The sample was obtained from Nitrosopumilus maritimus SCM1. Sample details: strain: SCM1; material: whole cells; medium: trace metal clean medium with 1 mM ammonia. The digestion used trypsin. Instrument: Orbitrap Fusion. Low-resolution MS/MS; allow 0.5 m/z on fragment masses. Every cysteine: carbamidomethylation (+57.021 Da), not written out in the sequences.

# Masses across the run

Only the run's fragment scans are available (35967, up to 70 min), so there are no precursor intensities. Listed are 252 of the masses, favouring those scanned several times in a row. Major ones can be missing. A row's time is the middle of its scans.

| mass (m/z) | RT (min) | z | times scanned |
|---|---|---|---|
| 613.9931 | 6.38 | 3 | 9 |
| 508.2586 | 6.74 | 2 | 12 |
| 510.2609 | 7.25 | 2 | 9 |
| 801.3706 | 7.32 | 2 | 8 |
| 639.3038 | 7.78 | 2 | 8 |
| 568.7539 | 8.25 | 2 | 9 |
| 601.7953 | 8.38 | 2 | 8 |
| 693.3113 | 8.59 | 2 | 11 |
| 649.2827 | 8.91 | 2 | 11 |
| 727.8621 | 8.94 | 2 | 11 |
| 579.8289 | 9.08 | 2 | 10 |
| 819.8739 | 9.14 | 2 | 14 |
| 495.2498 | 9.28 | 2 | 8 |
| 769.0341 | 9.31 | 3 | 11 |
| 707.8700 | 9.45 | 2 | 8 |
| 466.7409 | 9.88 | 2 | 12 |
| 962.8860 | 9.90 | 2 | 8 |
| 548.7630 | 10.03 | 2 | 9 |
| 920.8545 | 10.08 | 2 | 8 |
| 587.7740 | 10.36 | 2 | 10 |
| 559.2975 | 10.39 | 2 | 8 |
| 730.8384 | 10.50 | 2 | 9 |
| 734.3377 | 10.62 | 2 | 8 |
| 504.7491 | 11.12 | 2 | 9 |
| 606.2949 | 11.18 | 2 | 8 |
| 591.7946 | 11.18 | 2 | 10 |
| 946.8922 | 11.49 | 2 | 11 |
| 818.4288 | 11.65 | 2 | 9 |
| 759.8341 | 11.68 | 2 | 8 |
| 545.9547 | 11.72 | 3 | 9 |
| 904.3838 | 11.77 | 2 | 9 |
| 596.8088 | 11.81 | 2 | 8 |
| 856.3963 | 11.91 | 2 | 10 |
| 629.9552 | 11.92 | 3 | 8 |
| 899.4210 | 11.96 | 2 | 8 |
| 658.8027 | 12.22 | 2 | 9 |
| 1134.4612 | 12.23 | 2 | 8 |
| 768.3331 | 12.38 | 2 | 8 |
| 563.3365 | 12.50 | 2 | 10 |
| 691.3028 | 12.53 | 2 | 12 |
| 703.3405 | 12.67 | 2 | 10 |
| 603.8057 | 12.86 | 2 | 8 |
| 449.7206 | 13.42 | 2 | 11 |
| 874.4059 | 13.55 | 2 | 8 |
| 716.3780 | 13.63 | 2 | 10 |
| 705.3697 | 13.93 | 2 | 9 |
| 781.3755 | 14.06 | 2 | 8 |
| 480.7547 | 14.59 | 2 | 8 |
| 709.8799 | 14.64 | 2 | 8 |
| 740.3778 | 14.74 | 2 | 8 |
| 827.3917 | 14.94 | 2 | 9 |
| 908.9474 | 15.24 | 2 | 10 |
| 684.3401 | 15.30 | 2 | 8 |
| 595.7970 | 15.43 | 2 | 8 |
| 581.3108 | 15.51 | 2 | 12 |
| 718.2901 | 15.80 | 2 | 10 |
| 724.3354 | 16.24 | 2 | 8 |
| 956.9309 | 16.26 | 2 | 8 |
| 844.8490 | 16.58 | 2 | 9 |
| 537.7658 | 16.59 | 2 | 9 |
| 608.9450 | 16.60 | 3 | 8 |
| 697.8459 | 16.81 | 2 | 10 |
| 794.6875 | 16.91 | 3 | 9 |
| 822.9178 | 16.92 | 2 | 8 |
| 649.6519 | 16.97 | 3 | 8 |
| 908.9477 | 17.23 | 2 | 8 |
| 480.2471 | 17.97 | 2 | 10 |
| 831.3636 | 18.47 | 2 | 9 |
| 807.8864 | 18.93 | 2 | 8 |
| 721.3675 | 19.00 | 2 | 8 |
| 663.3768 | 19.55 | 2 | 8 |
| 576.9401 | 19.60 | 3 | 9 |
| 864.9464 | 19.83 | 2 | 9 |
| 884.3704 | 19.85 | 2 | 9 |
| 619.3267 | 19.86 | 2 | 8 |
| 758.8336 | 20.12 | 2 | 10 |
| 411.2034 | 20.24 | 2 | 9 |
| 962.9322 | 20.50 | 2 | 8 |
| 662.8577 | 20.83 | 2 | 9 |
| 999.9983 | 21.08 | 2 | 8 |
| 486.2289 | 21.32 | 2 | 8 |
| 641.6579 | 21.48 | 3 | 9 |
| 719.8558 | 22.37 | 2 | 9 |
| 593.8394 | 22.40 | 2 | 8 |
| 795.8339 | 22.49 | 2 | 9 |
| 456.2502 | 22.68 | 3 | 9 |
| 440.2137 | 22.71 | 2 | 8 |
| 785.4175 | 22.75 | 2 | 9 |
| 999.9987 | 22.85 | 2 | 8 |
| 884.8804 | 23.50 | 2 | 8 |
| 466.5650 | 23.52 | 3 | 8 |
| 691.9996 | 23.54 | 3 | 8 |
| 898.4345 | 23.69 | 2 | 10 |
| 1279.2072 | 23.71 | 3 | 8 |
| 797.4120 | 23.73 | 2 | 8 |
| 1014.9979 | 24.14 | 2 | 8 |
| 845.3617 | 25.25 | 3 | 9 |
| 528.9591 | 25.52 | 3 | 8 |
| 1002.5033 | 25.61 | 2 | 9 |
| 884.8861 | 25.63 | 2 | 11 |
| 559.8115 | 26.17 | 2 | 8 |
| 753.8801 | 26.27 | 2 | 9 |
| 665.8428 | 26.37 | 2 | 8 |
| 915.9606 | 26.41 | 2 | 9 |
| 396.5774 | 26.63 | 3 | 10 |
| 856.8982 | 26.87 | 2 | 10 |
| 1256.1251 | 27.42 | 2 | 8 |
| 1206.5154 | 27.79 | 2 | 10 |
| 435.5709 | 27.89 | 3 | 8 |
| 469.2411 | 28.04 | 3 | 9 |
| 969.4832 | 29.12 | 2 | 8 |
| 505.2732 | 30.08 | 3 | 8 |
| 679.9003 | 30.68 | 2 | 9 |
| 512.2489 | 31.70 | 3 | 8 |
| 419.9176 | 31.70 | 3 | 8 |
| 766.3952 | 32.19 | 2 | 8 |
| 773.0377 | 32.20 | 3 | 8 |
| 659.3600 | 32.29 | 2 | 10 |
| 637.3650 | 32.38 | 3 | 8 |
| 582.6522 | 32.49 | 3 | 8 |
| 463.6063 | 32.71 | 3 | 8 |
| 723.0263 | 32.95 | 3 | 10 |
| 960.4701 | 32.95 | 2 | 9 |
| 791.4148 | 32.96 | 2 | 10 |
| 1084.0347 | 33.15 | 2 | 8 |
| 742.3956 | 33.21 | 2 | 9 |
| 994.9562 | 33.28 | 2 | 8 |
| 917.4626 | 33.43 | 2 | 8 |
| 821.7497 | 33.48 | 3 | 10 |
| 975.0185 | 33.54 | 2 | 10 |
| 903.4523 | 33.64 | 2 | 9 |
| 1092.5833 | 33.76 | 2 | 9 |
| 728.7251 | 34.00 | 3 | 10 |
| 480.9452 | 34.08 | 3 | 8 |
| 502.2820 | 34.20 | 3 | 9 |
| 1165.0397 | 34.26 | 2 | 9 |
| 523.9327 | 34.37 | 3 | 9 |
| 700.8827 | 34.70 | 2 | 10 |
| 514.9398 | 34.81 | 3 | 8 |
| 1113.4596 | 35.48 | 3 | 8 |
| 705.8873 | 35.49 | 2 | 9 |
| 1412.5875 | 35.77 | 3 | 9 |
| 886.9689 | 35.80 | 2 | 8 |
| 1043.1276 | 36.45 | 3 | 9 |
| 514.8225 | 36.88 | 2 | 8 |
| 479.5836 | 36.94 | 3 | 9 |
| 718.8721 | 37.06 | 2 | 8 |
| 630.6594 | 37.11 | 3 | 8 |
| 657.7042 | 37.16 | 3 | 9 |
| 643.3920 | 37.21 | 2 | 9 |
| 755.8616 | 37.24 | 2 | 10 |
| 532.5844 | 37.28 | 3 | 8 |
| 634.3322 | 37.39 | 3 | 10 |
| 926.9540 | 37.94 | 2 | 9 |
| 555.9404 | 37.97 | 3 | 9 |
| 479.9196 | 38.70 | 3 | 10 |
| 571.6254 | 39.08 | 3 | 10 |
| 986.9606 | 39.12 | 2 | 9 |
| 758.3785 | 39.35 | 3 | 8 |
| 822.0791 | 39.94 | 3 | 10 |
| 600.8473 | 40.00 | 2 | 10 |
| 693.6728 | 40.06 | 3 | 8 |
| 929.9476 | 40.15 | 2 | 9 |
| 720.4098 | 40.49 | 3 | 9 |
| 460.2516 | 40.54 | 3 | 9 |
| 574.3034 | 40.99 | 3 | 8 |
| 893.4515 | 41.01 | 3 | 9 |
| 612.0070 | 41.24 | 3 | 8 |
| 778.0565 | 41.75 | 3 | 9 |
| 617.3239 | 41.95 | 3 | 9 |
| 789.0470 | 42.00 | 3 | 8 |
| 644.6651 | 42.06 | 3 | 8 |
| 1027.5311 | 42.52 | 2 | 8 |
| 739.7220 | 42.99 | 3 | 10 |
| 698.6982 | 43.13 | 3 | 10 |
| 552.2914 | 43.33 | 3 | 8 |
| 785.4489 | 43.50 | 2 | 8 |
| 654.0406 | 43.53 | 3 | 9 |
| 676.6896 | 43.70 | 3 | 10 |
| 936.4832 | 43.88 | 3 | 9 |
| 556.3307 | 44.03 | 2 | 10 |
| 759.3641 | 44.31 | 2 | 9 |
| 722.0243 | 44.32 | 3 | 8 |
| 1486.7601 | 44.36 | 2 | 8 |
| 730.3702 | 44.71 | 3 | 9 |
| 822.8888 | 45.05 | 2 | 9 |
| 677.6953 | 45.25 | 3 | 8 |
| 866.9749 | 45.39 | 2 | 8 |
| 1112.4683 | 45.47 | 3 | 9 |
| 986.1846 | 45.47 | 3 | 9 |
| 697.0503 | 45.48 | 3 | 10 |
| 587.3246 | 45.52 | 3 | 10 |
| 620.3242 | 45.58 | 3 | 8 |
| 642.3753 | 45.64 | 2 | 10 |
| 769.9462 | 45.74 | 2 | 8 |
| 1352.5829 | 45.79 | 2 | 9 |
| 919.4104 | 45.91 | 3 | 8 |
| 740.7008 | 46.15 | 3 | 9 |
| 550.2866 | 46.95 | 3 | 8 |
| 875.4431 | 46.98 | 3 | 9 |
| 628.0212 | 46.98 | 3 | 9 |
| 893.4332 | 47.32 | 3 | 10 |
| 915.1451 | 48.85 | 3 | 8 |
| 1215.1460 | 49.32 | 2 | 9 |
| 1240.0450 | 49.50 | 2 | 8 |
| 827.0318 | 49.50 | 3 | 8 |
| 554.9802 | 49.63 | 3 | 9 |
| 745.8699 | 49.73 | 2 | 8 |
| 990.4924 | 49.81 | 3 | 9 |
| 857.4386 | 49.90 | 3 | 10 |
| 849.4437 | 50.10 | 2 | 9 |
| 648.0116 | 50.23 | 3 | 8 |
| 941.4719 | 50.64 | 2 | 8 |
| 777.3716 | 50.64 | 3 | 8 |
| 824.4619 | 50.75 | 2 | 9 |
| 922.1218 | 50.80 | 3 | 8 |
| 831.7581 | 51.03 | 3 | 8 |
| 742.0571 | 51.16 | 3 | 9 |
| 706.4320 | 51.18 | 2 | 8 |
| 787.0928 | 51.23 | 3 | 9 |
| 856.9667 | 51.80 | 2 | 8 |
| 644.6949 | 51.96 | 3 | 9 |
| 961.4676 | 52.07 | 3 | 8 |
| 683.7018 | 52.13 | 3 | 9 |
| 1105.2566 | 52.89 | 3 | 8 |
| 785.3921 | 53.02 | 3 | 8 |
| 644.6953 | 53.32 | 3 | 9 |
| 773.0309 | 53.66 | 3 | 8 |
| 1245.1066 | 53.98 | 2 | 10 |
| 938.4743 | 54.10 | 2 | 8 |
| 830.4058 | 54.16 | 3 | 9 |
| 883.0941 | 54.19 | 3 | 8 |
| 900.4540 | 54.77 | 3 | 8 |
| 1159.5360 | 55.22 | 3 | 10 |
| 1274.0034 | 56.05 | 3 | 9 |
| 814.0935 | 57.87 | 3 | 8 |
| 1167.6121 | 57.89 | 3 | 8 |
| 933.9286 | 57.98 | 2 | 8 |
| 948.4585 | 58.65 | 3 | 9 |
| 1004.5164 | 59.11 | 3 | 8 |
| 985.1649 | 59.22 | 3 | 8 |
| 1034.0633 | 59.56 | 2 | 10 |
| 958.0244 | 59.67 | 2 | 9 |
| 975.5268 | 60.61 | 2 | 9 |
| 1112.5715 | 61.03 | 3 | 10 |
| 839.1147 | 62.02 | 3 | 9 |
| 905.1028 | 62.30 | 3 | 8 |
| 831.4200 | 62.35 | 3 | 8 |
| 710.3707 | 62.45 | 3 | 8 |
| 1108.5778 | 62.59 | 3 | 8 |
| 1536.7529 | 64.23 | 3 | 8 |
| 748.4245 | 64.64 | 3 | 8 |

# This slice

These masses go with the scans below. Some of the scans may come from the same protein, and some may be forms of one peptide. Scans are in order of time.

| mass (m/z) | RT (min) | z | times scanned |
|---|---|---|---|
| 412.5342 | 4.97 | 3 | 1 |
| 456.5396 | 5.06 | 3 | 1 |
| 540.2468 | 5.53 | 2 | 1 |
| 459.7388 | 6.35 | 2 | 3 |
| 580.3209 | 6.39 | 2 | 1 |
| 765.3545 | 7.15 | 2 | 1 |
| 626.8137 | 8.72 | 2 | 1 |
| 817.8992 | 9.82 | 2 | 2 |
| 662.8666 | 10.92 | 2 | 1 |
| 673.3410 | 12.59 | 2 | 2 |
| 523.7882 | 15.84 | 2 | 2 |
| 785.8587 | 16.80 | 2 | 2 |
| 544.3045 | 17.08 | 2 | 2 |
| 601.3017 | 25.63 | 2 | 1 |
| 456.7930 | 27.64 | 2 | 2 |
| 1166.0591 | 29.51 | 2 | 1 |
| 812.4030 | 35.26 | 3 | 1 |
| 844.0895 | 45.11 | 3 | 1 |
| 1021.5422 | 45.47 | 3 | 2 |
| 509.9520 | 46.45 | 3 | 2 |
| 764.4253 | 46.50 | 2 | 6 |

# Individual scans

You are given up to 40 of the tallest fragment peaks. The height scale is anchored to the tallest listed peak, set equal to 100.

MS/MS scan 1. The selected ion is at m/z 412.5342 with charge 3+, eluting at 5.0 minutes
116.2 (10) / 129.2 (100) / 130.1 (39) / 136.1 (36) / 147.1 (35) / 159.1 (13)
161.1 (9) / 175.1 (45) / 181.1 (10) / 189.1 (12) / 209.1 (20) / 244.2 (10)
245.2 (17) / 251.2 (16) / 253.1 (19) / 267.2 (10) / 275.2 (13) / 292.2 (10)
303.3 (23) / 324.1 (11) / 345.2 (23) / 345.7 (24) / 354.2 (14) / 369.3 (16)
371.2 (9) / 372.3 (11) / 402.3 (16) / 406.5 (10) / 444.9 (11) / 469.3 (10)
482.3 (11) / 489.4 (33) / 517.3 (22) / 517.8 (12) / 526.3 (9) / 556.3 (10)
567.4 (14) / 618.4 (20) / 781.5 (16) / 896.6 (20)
Call: MAHDYESVKR, 99%
Source protein: Chromosome segregation ATPase-like protein (Nmar_1075, A9A4J3)
Annotated peaks: immonium Y (136.1), y1+ or a2+ (175.1), y4++ (245.2), y2+ (303.3), y8+++ (345.2), y3+ (402.3), y4+ (489.4), y8++ (517.3), y5+ or b5+ (618.4), y6+ (781.5), y7+ (896.6)

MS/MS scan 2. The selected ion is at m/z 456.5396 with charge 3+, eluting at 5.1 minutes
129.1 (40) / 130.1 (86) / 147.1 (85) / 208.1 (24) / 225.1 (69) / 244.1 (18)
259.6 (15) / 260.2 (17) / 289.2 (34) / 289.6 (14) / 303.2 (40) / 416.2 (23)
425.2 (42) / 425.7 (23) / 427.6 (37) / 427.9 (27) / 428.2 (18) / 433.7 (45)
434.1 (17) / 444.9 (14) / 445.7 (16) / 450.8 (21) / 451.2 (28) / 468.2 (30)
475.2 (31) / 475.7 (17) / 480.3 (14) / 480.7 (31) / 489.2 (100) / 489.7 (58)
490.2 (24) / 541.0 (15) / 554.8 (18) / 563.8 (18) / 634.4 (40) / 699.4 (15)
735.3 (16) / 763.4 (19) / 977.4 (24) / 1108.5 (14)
Call: SHQDHEDQMIK, 99%
Source protein: Chromosome segregation ATPase-like protein (Nmar_1075, A9A4J3)
Annotated peaks: y1-H2O+ (129.1), y1-NH3+ (130.1), y1+ (147.1), b2-NH3+ (208.1), b2+ (225.1), y2+ (260.2), b5++ (303.2), b7-H2O++ (416.2), b7++ (425.2), y10+++ (427.6), b4-NH3+ or y7++ (451.2), b4+ (468.2), b8-H2O++ (480.3), b8++ (489.2), b9++ (554.8), y5+ (634.4), y6+ (763.4), b8+ (977.4), b9+ (1108.5)

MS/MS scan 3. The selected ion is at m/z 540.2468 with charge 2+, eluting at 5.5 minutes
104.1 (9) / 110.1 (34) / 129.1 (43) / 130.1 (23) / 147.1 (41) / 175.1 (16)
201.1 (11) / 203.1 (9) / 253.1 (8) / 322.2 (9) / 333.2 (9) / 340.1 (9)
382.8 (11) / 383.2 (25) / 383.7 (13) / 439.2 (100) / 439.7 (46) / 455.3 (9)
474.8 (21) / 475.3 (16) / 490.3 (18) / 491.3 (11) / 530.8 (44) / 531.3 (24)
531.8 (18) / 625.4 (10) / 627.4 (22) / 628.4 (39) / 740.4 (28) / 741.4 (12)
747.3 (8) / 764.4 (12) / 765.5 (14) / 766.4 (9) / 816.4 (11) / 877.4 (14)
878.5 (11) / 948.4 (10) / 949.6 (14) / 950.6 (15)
Relative to scan 1, the neutral mass is about 156.10 Da lighter. Shifted by that mass, divided by the ion's charge: scan 1's y2+ to 147.1 (y1+ here), y4+ to 333.2 (y3+ here), y6+ to 625.4 (y5+ here), y7+ to 740.4 (y6+ here), y8++ to 439.2 (y7++ here).
Call: MAHDYESVK, 99%
Source protein: Chromosome segregation ATPase-like protein (Nmar_1075, A9A4J3)
Annotated peaks: immonium H (110.1), y1-H2O+ (129.1), y1+ (147.1), a2+ (175.1), b2+ (203.1), b3-H2O+ (322.2), y3+ (333.2), b3+ (340.1), y7++ (439.2), b4+ (455.3), y8++ (474.8), precursor-H2O++ (530.8), y5+ (625.4), y6+ (740.4), y6+ isotope (741.4), b6+ (747.3), b7-H2O+ (816.4), y7+ (877.4), y8+ (948.4)

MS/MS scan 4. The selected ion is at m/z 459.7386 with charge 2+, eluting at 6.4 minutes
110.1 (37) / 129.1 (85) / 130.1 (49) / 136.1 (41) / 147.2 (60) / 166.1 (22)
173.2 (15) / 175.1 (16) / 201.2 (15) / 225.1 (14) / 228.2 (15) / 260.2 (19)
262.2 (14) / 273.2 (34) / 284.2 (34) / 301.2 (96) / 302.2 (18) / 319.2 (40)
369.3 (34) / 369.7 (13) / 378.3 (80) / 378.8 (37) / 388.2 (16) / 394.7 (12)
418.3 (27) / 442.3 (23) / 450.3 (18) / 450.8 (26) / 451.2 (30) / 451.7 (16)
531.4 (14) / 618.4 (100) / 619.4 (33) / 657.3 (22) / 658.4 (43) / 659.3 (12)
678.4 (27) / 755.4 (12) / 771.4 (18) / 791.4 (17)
Call: YHSLVGDK, 99%
Source protein: anthranilate synthase (Nmar_0912, A9A297)
Annotated peaks: immonium H (110.1), y1-H2O+ (129.1), y1+ (147.2), y2+ (262.2), a2+ (273.2), b2+ (301.2), y3+ (319.2), y7++ (378.3), b3+ (388.2), y4+ (418.3), precursor-H2O++ (450.8), y5+ (531.4), y6+ (618.4), y6+ isotope (619.4), b6+ (657.3), y7+ (755.4)

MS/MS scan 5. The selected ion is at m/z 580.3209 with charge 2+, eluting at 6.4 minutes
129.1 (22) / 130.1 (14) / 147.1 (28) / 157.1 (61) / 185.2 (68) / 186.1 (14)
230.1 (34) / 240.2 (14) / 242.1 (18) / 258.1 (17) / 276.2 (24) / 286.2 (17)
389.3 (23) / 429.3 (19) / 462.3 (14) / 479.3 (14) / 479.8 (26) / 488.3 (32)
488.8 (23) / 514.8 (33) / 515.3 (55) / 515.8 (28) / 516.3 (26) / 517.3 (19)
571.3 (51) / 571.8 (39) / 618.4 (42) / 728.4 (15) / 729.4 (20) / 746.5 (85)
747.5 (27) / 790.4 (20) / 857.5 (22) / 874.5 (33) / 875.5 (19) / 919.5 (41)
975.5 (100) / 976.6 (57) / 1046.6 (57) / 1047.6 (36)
Call: IATQQTQLEK, 99%
Source protein: Chromosome segregation ATPase-like protein (Nmar_1075, A9A4J3)
Annotated peaks: y1-H2O+ (129.1), y1+ (147.1), a2+ (157.1), b2+ (185.2), y2-H2O+ or a3+ (258.1), y2+ (276.2), b3+ (286.2), y3+ (389.3), y8-H2O++ (479.3), y8++ (488.3), y4+ (517.3), precursor-H2O++ (571.3), y5+ (618.4), y6-H2O+ (728.4), y6-NH3+ (729.4), y6+ (746.5), y6+ isotope (747.5), y7-NH3+ (857.5), y7+ (874.5), y7+ isotope (875.5), y8+ (975.5), y8+ isotope (976.6), y9+ (1046.6), y9+ isotope (1047.6)

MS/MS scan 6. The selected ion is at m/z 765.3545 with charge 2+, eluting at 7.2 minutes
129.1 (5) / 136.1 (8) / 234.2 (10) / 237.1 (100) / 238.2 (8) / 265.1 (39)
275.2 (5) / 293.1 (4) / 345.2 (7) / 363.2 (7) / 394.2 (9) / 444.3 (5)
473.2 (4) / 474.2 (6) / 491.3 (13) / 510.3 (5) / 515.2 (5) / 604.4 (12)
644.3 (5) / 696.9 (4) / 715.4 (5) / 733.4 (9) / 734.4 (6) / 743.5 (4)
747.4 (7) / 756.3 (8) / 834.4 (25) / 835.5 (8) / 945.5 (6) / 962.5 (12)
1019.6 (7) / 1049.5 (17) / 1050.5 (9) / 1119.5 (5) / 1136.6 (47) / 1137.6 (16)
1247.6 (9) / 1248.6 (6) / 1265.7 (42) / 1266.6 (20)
Call: TYESSQTELQESK, 99%
Source protein: Chromosome segregation ATPase-like protein (Nmar_1075, A9A4J3)
Annotated peaks: y1-H2O+ (129.1), immonium Y (136.1), y2+ (234.2), a2+ (237.1), b2+ (265.1), y3-H2O+ (345.2), y3+ (363.2), b3+ (394.2), y4-NH3+ (474.2), y4+ (491.3), y5+ (604.4), y6-H2O+ (715.4), y6+ (733.4), precursor-H2O++ (756.3), y7+ (834.4), y7+ isotope (835.5), y8-NH3+ (945.5), y8+ (962.5), y9+ (1049.5), y9+ isotope (1050.5), y10-NH3+ (1119.5), y10+ (1136.6), y10+ isotope (1137.6), y11-H2O+ (1247.6), y11+ (1265.7), y11+ isotope (1266.6)

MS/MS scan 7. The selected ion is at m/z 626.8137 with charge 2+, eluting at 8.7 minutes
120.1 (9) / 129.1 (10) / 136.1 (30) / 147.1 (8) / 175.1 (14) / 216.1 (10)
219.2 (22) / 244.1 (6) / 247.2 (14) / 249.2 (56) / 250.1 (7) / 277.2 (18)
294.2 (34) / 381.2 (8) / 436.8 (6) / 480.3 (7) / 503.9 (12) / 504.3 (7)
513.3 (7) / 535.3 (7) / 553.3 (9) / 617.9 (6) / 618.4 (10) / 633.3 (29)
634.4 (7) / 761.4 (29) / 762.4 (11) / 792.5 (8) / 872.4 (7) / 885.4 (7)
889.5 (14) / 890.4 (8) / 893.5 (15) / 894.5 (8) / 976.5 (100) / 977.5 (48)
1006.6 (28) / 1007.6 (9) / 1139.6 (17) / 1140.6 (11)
Call: IYSQQSELER, 99%
Source protein: Chromosome segregation ATPase-like protein (Nmar_1075, A9A4J3)
Annotated peaks: immonium Y (136.1), y1+ (175.1), a2+ (249.2), b2+ (277.2), y6++ (381.2), precursor-H2O++ (617.9), y5+ (633.3), y5+ isotope (634.4), y6+ (761.4), y6+ isotope (762.4), y7-NH3+ (872.4), y7+ (889.5), y7+ isotope (890.4), y8+ (976.5), y8+ isotope (977.5), y9+ (1139.6), y9+ isotope (1140.6)

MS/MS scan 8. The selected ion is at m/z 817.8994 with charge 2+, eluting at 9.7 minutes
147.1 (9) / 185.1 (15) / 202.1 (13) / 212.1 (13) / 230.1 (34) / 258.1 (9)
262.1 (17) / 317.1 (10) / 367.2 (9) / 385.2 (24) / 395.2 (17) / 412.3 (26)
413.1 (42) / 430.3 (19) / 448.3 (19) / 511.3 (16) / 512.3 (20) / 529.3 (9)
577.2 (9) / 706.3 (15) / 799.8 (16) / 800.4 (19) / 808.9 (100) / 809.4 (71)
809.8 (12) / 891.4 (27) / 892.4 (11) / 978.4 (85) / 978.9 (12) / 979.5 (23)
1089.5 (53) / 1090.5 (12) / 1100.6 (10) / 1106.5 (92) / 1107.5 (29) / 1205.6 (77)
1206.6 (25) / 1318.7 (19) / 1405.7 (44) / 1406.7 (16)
Call: QTSLVQSGQEESVDK, 99%
Source protein: Chromosome segregation ATPase-like protein (Nmar_1075, A9A4J3)
Annotated peaks: y1+ (147.1), a2+ (202.1), b2-H2O+ (212.1), b2+ (230.1), y2+ (262.1), b3+ (317.1), b4-H2O+ (412.3), b4-NH3+ (413.1), b4+ (430.3), y4+ (448.3), b5-H2O+ (511.3), b5-NH3+ (512.3), b5+ (529.3), y5+ (577.2), y6+ (706.3), precursor-H2O++ (808.9), y8+ (891.4), y8+ isotope (892.4), y9+ (978.4), y10-NH3+ (1089.5), y10-NH3+ isotope (1090.5), y10+ (1106.5), y10+ isotope (1107.5), y11+ (1205.6), y11+ isotope (1206.6), y12+ (1318.7), y13+ (1405.7), y13+ isotope (1406.7)

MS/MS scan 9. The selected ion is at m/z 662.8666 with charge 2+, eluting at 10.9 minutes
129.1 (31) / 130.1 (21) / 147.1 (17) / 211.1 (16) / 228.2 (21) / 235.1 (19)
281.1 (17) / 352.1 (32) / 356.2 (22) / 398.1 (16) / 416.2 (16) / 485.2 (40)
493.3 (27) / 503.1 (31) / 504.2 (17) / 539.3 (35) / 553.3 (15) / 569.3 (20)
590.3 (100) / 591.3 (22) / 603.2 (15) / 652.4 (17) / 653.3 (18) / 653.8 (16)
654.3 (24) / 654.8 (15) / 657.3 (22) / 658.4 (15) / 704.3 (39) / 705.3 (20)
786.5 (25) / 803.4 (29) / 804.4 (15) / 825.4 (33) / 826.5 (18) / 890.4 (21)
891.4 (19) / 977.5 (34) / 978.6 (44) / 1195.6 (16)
Call: ARPVDPVSLNEK, 90%
Source protein: Chromosome segregation ATPase-like protein (Nmar_1075, A9A4J3)
Annotated peaks: y1-H2O+ (129.1), y1+ (147.1), b2-NH3+ (211.1), b2+ (228.2), y4+ (503.1), b5+ (539.3), y5+ (590.3), y5+ isotope (591.3), precursor-H2O++ (653.8), y7+ (786.5)

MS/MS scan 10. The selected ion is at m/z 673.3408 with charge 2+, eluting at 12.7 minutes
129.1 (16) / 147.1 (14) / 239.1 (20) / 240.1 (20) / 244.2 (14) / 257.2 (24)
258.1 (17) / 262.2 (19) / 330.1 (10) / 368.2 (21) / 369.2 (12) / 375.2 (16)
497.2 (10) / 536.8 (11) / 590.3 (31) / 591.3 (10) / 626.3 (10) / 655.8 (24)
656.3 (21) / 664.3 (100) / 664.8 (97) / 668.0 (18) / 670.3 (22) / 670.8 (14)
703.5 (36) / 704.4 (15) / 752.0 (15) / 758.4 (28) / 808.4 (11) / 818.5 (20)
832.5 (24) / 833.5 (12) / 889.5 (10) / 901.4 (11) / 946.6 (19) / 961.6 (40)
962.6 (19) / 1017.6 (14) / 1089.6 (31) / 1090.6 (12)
Call: QQQEELSQLSR, 99%
Source protein: Chromosome segregation ATPase-like protein (Nmar_1075, A9A4J3)
Annotated peaks: b2-H2O+ (239.1), y2-H2O+ (244.2), b2+ (257.2), y2+ (262.2), b3-NH3+ (368.2), y3+ (375.2), b4-NH3+ (497.2), y5+ (590.3), y5+ isotope (591.3), b5-NH3+ (626.3), precursor-H2O++ (664.3), y6+ (703.5), y6+ isotope (704.4), y7+ (832.5), y7+ isotope (833.5), y8+ (961.6), y8+ isotope (962.6), y9+ (1089.6), y9+ isotope (1090.6)

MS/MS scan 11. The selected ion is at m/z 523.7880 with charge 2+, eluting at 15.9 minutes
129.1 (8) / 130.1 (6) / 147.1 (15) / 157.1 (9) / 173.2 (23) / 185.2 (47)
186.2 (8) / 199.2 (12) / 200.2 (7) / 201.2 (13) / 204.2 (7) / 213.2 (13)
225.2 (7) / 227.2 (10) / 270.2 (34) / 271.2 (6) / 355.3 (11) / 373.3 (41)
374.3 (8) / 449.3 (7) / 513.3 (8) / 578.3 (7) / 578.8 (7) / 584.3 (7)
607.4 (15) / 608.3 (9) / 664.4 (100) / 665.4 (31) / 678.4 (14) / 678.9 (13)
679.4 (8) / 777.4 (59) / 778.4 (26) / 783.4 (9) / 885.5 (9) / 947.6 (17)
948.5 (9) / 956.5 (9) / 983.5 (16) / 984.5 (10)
Call: VGIIGGTGGMGK, 99%
Source protein: NADP oxidoreductase coenzyme F420-dependent (Nmar_0180, A9A1V5)
Annotated peaks: a2+ or y1-H2O+ (129.1), y1+ (147.1), b2+ (157.1), y2+ (204.2), b3+ (270.2), a4+ (355.3), y5+ (449.3), y7+ (607.4), y8+ (664.4), y8+ isotope (665.4), y9+ (777.4), y9+ isotope (778.4), y11+ (947.6), y11+ isotope (948.5)

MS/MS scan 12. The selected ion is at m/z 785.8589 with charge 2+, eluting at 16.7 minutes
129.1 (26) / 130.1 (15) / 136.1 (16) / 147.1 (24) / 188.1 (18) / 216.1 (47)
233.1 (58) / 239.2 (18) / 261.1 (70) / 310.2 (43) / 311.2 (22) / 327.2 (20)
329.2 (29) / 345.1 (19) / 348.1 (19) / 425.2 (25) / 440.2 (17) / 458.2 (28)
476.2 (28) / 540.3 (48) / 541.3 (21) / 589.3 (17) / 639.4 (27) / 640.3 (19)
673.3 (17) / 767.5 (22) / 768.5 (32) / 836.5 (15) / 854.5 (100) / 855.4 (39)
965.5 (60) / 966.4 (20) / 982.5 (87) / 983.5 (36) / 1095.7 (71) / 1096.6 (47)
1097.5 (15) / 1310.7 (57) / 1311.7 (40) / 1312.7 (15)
Call: MESQLQSQVDDYK, 99%
Source protein: Chromosome segregation ATPase-like protein (Nmar_1075, A9A4J3)
Annotated peaks: y1-H2O+ (129.1), immonium Y (136.1), y1+ (147.1), a2+ (233.1), b2+ (261.1), y2+ (310.2), b3+ (348.1), y3+ (425.2), b4-H2O+ (458.2), b4+ (476.2), y4+ (540.3), y4+ isotope (541.3), b5+ (589.3), y5+ (639.4), y6+ (767.5), y7-H2O+ (836.5), y7+ (854.5), y7+ isotope (855.4), y8-NH3+ (965.5), y8-NH3+ isotope (966.4), y8+ (982.5), y8+ isotope (983.5), y9+ (1095.7), y9+ isotope (1096.6), y11+ (1310.7), y11+ isotope (1311.7)

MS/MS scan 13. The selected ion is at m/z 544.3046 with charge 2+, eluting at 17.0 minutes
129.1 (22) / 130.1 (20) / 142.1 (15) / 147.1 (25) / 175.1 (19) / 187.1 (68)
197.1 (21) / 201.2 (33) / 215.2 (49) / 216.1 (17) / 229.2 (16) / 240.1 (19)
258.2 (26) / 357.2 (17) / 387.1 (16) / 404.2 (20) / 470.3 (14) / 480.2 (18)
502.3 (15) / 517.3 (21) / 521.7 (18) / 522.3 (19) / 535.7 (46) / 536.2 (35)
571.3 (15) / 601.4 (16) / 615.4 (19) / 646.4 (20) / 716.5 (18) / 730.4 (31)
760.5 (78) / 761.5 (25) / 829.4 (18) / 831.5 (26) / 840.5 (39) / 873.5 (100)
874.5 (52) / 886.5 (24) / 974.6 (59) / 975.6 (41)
Call: ITLNEIQEK, 99%
Source protein: anthranilate synthase (Nmar_0912, A9A297)
Annotated peaks: y1-H2O+ (129.1), y1+ (147.1), a2+ (187.1), b2-H2O+ (197.1), b2+ (215.2), y2-H2O+ (258.2), y3-NH3+ (387.1), y3+ (404.2), y4+ (517.3), precursor-H2O++ (535.7), precursor-NH3++ (536.2), b5+ (571.3), y5+ (646.4), y6+ (760.5), y6+ isotope (761.5), y7+ (873.5), y7+ isotope (874.5), y8+ (974.6), y8+ isotope (975.6)

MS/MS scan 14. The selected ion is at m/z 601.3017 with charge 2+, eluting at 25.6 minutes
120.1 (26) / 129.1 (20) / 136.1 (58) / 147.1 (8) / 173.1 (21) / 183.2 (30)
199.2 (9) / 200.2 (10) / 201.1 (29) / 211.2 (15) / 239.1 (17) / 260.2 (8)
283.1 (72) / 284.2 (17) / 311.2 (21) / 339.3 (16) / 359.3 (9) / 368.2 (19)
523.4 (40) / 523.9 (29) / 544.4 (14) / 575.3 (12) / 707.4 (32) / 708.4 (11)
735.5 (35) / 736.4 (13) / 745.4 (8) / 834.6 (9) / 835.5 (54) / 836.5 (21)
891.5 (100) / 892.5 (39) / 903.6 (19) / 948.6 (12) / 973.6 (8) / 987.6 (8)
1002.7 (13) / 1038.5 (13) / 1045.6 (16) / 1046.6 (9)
Call: YFGVCSEVIK, 99%
Source protein: anthranilate synthase (Nmar_0912, A9A297)
Annotated peaks: immonium F (120.1), y1-H2O+ (129.1), y1+ (147.1), y2+ (260.2), a2+ (283.1), b2+ (311.2), y3+ (359.3), b3+ (368.2), y5+ (575.3), y6+ (735.5), y6+ isotope (736.4), y7+ (834.6), y8+ (891.5), y8+ isotope (892.5), y9+ (1038.5)

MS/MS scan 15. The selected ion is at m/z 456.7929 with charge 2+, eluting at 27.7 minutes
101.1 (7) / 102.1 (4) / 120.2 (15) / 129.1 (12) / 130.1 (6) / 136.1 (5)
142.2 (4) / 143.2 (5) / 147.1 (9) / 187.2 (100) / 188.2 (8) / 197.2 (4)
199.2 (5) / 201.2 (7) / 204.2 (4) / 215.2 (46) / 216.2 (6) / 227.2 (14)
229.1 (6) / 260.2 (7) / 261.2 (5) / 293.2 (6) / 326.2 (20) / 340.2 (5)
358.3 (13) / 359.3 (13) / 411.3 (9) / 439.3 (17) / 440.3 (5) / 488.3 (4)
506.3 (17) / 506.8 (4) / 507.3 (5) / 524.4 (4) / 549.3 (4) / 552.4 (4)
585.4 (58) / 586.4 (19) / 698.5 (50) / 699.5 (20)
Call: TIIPEVLK, 99%
Source protein: anthranilate synthase (Nmar_0912, A9A297)
Annotated peaks: y1-H2O+ (129.1), y1+ (147.1), a2+ (187.2), b2-H2O+ (197.2), b2+ (215.2), y2+ (260.2), y5++ (293.2), y3+ (359.3), y4+ (488.3), y5+ (585.4), y5+ isotope (586.4), y6+ (698.5), y6+ isotope (699.5)

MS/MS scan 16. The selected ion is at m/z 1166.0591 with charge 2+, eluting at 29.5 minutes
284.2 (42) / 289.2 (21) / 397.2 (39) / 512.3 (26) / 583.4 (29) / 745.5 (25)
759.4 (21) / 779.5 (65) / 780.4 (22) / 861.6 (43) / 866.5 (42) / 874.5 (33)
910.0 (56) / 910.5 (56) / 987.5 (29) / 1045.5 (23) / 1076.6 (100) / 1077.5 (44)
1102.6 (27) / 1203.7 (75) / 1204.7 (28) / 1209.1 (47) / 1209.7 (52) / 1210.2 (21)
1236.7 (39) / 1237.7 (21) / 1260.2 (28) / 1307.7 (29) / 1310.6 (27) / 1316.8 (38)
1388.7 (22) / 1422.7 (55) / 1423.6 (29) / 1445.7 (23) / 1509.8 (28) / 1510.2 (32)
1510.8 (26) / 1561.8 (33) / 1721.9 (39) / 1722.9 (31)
Call: SNSINNEQQITDLENNLQEK, 90%
Source protein: Chromosome segregation ATPase-like protein (Nmar_1075, A9A4J3)
Annotated peaks: b3+ (289.2), y6+ (745.5), b7+ (759.4), y7+ (874.5), y8+ (987.5), y9+ (1102.6), y10+ (1203.7), y10+ isotope (1204.7), y11+ (1316.8)

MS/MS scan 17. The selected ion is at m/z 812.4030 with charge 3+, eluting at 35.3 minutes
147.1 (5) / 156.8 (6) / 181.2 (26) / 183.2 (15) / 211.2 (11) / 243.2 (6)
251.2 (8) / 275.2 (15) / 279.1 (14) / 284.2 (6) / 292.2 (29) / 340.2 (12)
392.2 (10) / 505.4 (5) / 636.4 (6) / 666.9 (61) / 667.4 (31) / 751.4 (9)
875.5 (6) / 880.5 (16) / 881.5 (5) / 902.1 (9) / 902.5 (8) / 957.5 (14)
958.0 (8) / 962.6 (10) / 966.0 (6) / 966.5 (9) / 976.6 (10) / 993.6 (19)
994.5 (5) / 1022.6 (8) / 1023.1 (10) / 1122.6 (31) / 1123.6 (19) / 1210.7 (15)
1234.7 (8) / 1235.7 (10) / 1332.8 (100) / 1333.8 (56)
Call: DYLIQGVQFHPESIMTEDGKK, 90%
Source protein: anthranilate synthase (Nmar_0912, A9A297)
Annotated peaks: y1+ (147.1), a2+ (251.2), y2+ (275.2), b2+ (279.1), b3+ (392.2), b4+ (505.4), y16++ (902.1), y17++ (966.0), y18++ (1022.6), y11+ (1234.7)

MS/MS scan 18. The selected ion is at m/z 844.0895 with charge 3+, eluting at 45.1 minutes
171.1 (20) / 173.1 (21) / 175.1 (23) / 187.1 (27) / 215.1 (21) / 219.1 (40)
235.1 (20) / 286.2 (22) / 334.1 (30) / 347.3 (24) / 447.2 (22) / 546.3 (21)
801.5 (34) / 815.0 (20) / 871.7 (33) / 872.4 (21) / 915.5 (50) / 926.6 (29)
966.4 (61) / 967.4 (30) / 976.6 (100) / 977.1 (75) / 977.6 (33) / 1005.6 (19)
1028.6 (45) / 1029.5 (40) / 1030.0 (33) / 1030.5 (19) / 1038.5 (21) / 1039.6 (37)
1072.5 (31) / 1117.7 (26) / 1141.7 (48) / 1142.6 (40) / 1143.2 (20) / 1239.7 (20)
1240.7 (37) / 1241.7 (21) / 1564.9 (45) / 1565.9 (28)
Call: DMGSSTPILGVCLGHQGIIDAFGGK, 60% or anything else, 40%
Source protein: anthranilate synthase (Nmar_0912, A9A297), if the peptide is right
Annotated peaks: y2-NH3+ (187.1), a2+ (219.1), b3-H2O+ (286.2), y16++ (815.0), y17++ (871.7), y19++ (976.6), y10+ (1005.6)

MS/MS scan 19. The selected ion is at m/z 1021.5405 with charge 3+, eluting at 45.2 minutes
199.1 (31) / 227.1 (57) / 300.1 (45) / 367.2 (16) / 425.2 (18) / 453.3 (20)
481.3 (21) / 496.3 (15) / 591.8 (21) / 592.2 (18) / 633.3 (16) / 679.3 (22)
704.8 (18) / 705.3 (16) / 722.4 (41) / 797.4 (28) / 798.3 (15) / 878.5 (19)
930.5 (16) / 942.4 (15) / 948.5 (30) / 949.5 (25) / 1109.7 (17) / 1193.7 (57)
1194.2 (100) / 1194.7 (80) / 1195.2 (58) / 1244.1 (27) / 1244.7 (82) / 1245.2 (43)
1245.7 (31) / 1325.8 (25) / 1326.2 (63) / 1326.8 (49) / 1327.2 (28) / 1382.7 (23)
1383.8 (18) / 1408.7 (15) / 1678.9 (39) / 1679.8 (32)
Call: EGLIYTPAQLAVKPYLTQDSEIQITDR, 90%
Source protein: 4Fe-4S ferredoxin iron-sulfur binding domain protein (Nmar_0281, A9A349)
Annotated peaks: b3+ (300.1), y8++ (481.3), y23-H2O+++ or y23-NH3+++ (878.5), b17++ (930.5), y19++ (1109.7), y21++ (1193.7), y22++ (1244.1), y23++ (1325.8), y14+ (1678.9), y14+ isotope (1679.8)

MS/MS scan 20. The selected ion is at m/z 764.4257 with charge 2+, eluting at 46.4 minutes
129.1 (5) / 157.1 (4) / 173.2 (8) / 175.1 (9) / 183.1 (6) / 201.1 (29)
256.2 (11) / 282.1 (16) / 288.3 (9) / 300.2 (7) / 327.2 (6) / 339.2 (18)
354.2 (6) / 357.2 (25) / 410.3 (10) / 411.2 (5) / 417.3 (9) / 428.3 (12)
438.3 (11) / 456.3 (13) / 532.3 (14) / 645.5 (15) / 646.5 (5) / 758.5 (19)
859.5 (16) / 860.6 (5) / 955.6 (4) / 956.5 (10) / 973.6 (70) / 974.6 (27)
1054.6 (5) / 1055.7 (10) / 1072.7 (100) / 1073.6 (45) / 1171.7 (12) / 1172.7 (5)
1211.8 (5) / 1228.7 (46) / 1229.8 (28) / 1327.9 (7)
Call: EAVGVVNTLIDEIR, 99%
Source protein: NADP oxidoreductase coenzyme F420-dependent (Nmar_0180, A9A1V5)
Annotated peaks: y1-H2O+ (157.1), a2+ (173.2), y1+ (175.1), b2-H2O+ (183.1), b2+ (201.1), b3-H2O+ (282.1), y2+ (288.3), b3+ (300.2), b4-H2O+ (339.2), b4+ (357.2), y3+ (417.3), a5+ (428.3), b5-H2O+ (438.3), b5+ (456.3), y4+ (532.3), y5+ (645.5), y5+ isotope (646.5), y6+ (758.5), y7+ (859.5), y7+ isotope (860.6), y8-H2O+ (955.6), y8-NH3+ (956.5), y8+ (973.6), y8+ isotope (974.6), y9-H2O+ (1054.6), y9-NH3+ (1055.7), y9+ (1072.7), y9+ isotope (1073.6), y10+ (1171.7), y10+ isotope (1172.7), y11-NH3+ (1211.8), y11+ (1228.7), y11+ isotope (1229.8), y12+ (1327.9)

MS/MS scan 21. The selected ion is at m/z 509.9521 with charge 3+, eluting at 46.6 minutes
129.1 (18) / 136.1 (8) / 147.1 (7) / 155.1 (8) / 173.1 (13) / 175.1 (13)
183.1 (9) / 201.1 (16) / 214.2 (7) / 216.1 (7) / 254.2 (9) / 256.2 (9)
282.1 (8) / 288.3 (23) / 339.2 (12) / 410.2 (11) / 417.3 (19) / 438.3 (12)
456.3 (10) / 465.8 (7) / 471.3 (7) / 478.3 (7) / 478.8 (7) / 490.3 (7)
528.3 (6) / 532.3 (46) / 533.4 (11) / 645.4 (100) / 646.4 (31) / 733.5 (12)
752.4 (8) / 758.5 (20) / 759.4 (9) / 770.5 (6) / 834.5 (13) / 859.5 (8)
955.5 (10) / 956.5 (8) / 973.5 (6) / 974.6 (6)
Same neutral mass as scan 20, in a different charge state and at about the same time. The peaks in common include that scan's y1+, y2+, y3+, y4+, y5+, y6+, y7+ and y8+.
Call: EAVGVVNTLIDEIR, 99%
Source protein: NADP oxidoreductase coenzyme F420-dependent (Nmar_0180, A9A1V5)
Annotated peaks: a2+ (173.1), y1+ (175.1), b2-H2O+ (183.1), b2+ (201.1), b3-H2O+ (282.1), y2+ (288.3), b4-H2O+ (339.2), y3+ (417.3), b5-H2O+ (438.3), b5+ (456.3), y8-H2O++ (478.3), y4+ (532.3), y4+ isotope (533.4), y5+ (645.4), y5+ isotope (646.4), b8-H2O+ (752.4), y6+ (758.5), y6+ isotope (759.4), b8+ (770.5), y7+ (859.5), y8+ (973.5)

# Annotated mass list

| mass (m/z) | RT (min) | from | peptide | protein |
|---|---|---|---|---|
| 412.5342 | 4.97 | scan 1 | MAHDYESVKR | Chromosome segregation ATPase-like protein (A9A4J3) |
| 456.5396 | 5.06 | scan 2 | SHQDHEDQMIK | Chromosome segregation ATPase-like protein (A9A4J3) |
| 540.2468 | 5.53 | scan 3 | MAHDYESVK | Chromosome segregation ATPase-like protein (A9A4J3) |
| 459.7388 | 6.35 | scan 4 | YHSLVGDK | anthranilate synthase (A9A297) |
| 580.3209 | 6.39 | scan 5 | IATQQTQLEK | Chromosome segregation ATPase-like protein (A9A4J3) |
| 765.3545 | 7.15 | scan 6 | TYESSQTELQESK | Chromosome segregation ATPase-like protein (A9A4J3) |
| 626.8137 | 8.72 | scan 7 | IYSQQSELER | Chromosome segregation ATPase-like protein (A9A4J3) |
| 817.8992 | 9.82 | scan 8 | QTSLVQSGQEESVDK | Chromosome segregation ATPase-like protein (A9A4J3) |
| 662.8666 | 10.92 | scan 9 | ARPVDPVSLNEK | Chromosome segregation ATPase-like protein (A9A4J3) |
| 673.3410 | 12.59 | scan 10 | QQQEELSQLSR | Chromosome segregation ATPase-like protein (A9A4J3) |
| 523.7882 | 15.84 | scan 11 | VGIIGGTGGMGK | NADP oxidoreductase coenzyme F420-dependent (A9A1V5) |
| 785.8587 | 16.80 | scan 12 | MESQLQSQVDDYK | Chromosome segregation ATPase-like protein (A9A4J3) |
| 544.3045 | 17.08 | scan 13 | ITLNEIQEK | anthranilate synthase (A9A297) |
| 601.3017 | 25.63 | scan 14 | YFGVCSEVIK | anthranilate synthase (A9A297) |
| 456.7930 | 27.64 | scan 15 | TIIPEVLK | anthranilate synthase (A9A297) |
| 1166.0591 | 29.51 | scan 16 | SNSINNEQQITDLENNLQEK | Chromosome segregation ATPase-like protein (A9A4J3) |
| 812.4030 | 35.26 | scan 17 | DYLIQGVQFHPESIMTEDGKK | anthranilate synthase (A9A297) |
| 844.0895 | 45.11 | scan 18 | DMGSSTPILGVCLGHQGIIDAFGGK (uncertain) | anthranilate synthase (A9A297), if the peptide is right |
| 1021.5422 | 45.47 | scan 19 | EGLIYTPAQLAVKPYLTQDSEIQITDR | 4Fe-4S ferredoxin iron-sulfur binding domain protein (A9A349) |
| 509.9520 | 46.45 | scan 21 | EAVGVVNTLIDEIR | NADP oxidoreductase coenzyme F420-dependent (A9A1V5) |
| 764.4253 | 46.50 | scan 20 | EAVGVVNTLIDEIR | NADP oxidoreductase coenzyme F420-dependent (A9A1V5) |

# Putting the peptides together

- Scans 1, 2, 3, 5, 6, 7, 8, 9, 10, 12 and 16: 11 peptides of Chromosome segregation ATPase-like protein (Nmar_1075, A9A4J3). These scans cover residues 149-161, 168-177, 208-218, 275-284, 322-331, 389-408, 456-468, 960-974, 989-1000 and 1110-1120 of its 1206 residues.
- Scans 4, 13, 14, 15 and 17: 5 peptides of anthranilate synthase (Nmar_0912, A9A297). These scans cover residues 35-43, 62-71, 131-146 and 164-184 of its 198 residues. Scan 18 may belong here too.
- Scans 11, 20 and 21: 2 peptides of NADP oxidoreductase coenzyme F420-dependent (Nmar_0180, A9A1V5). These scans cover residues 3-14 and 170-183 of its 223 residues.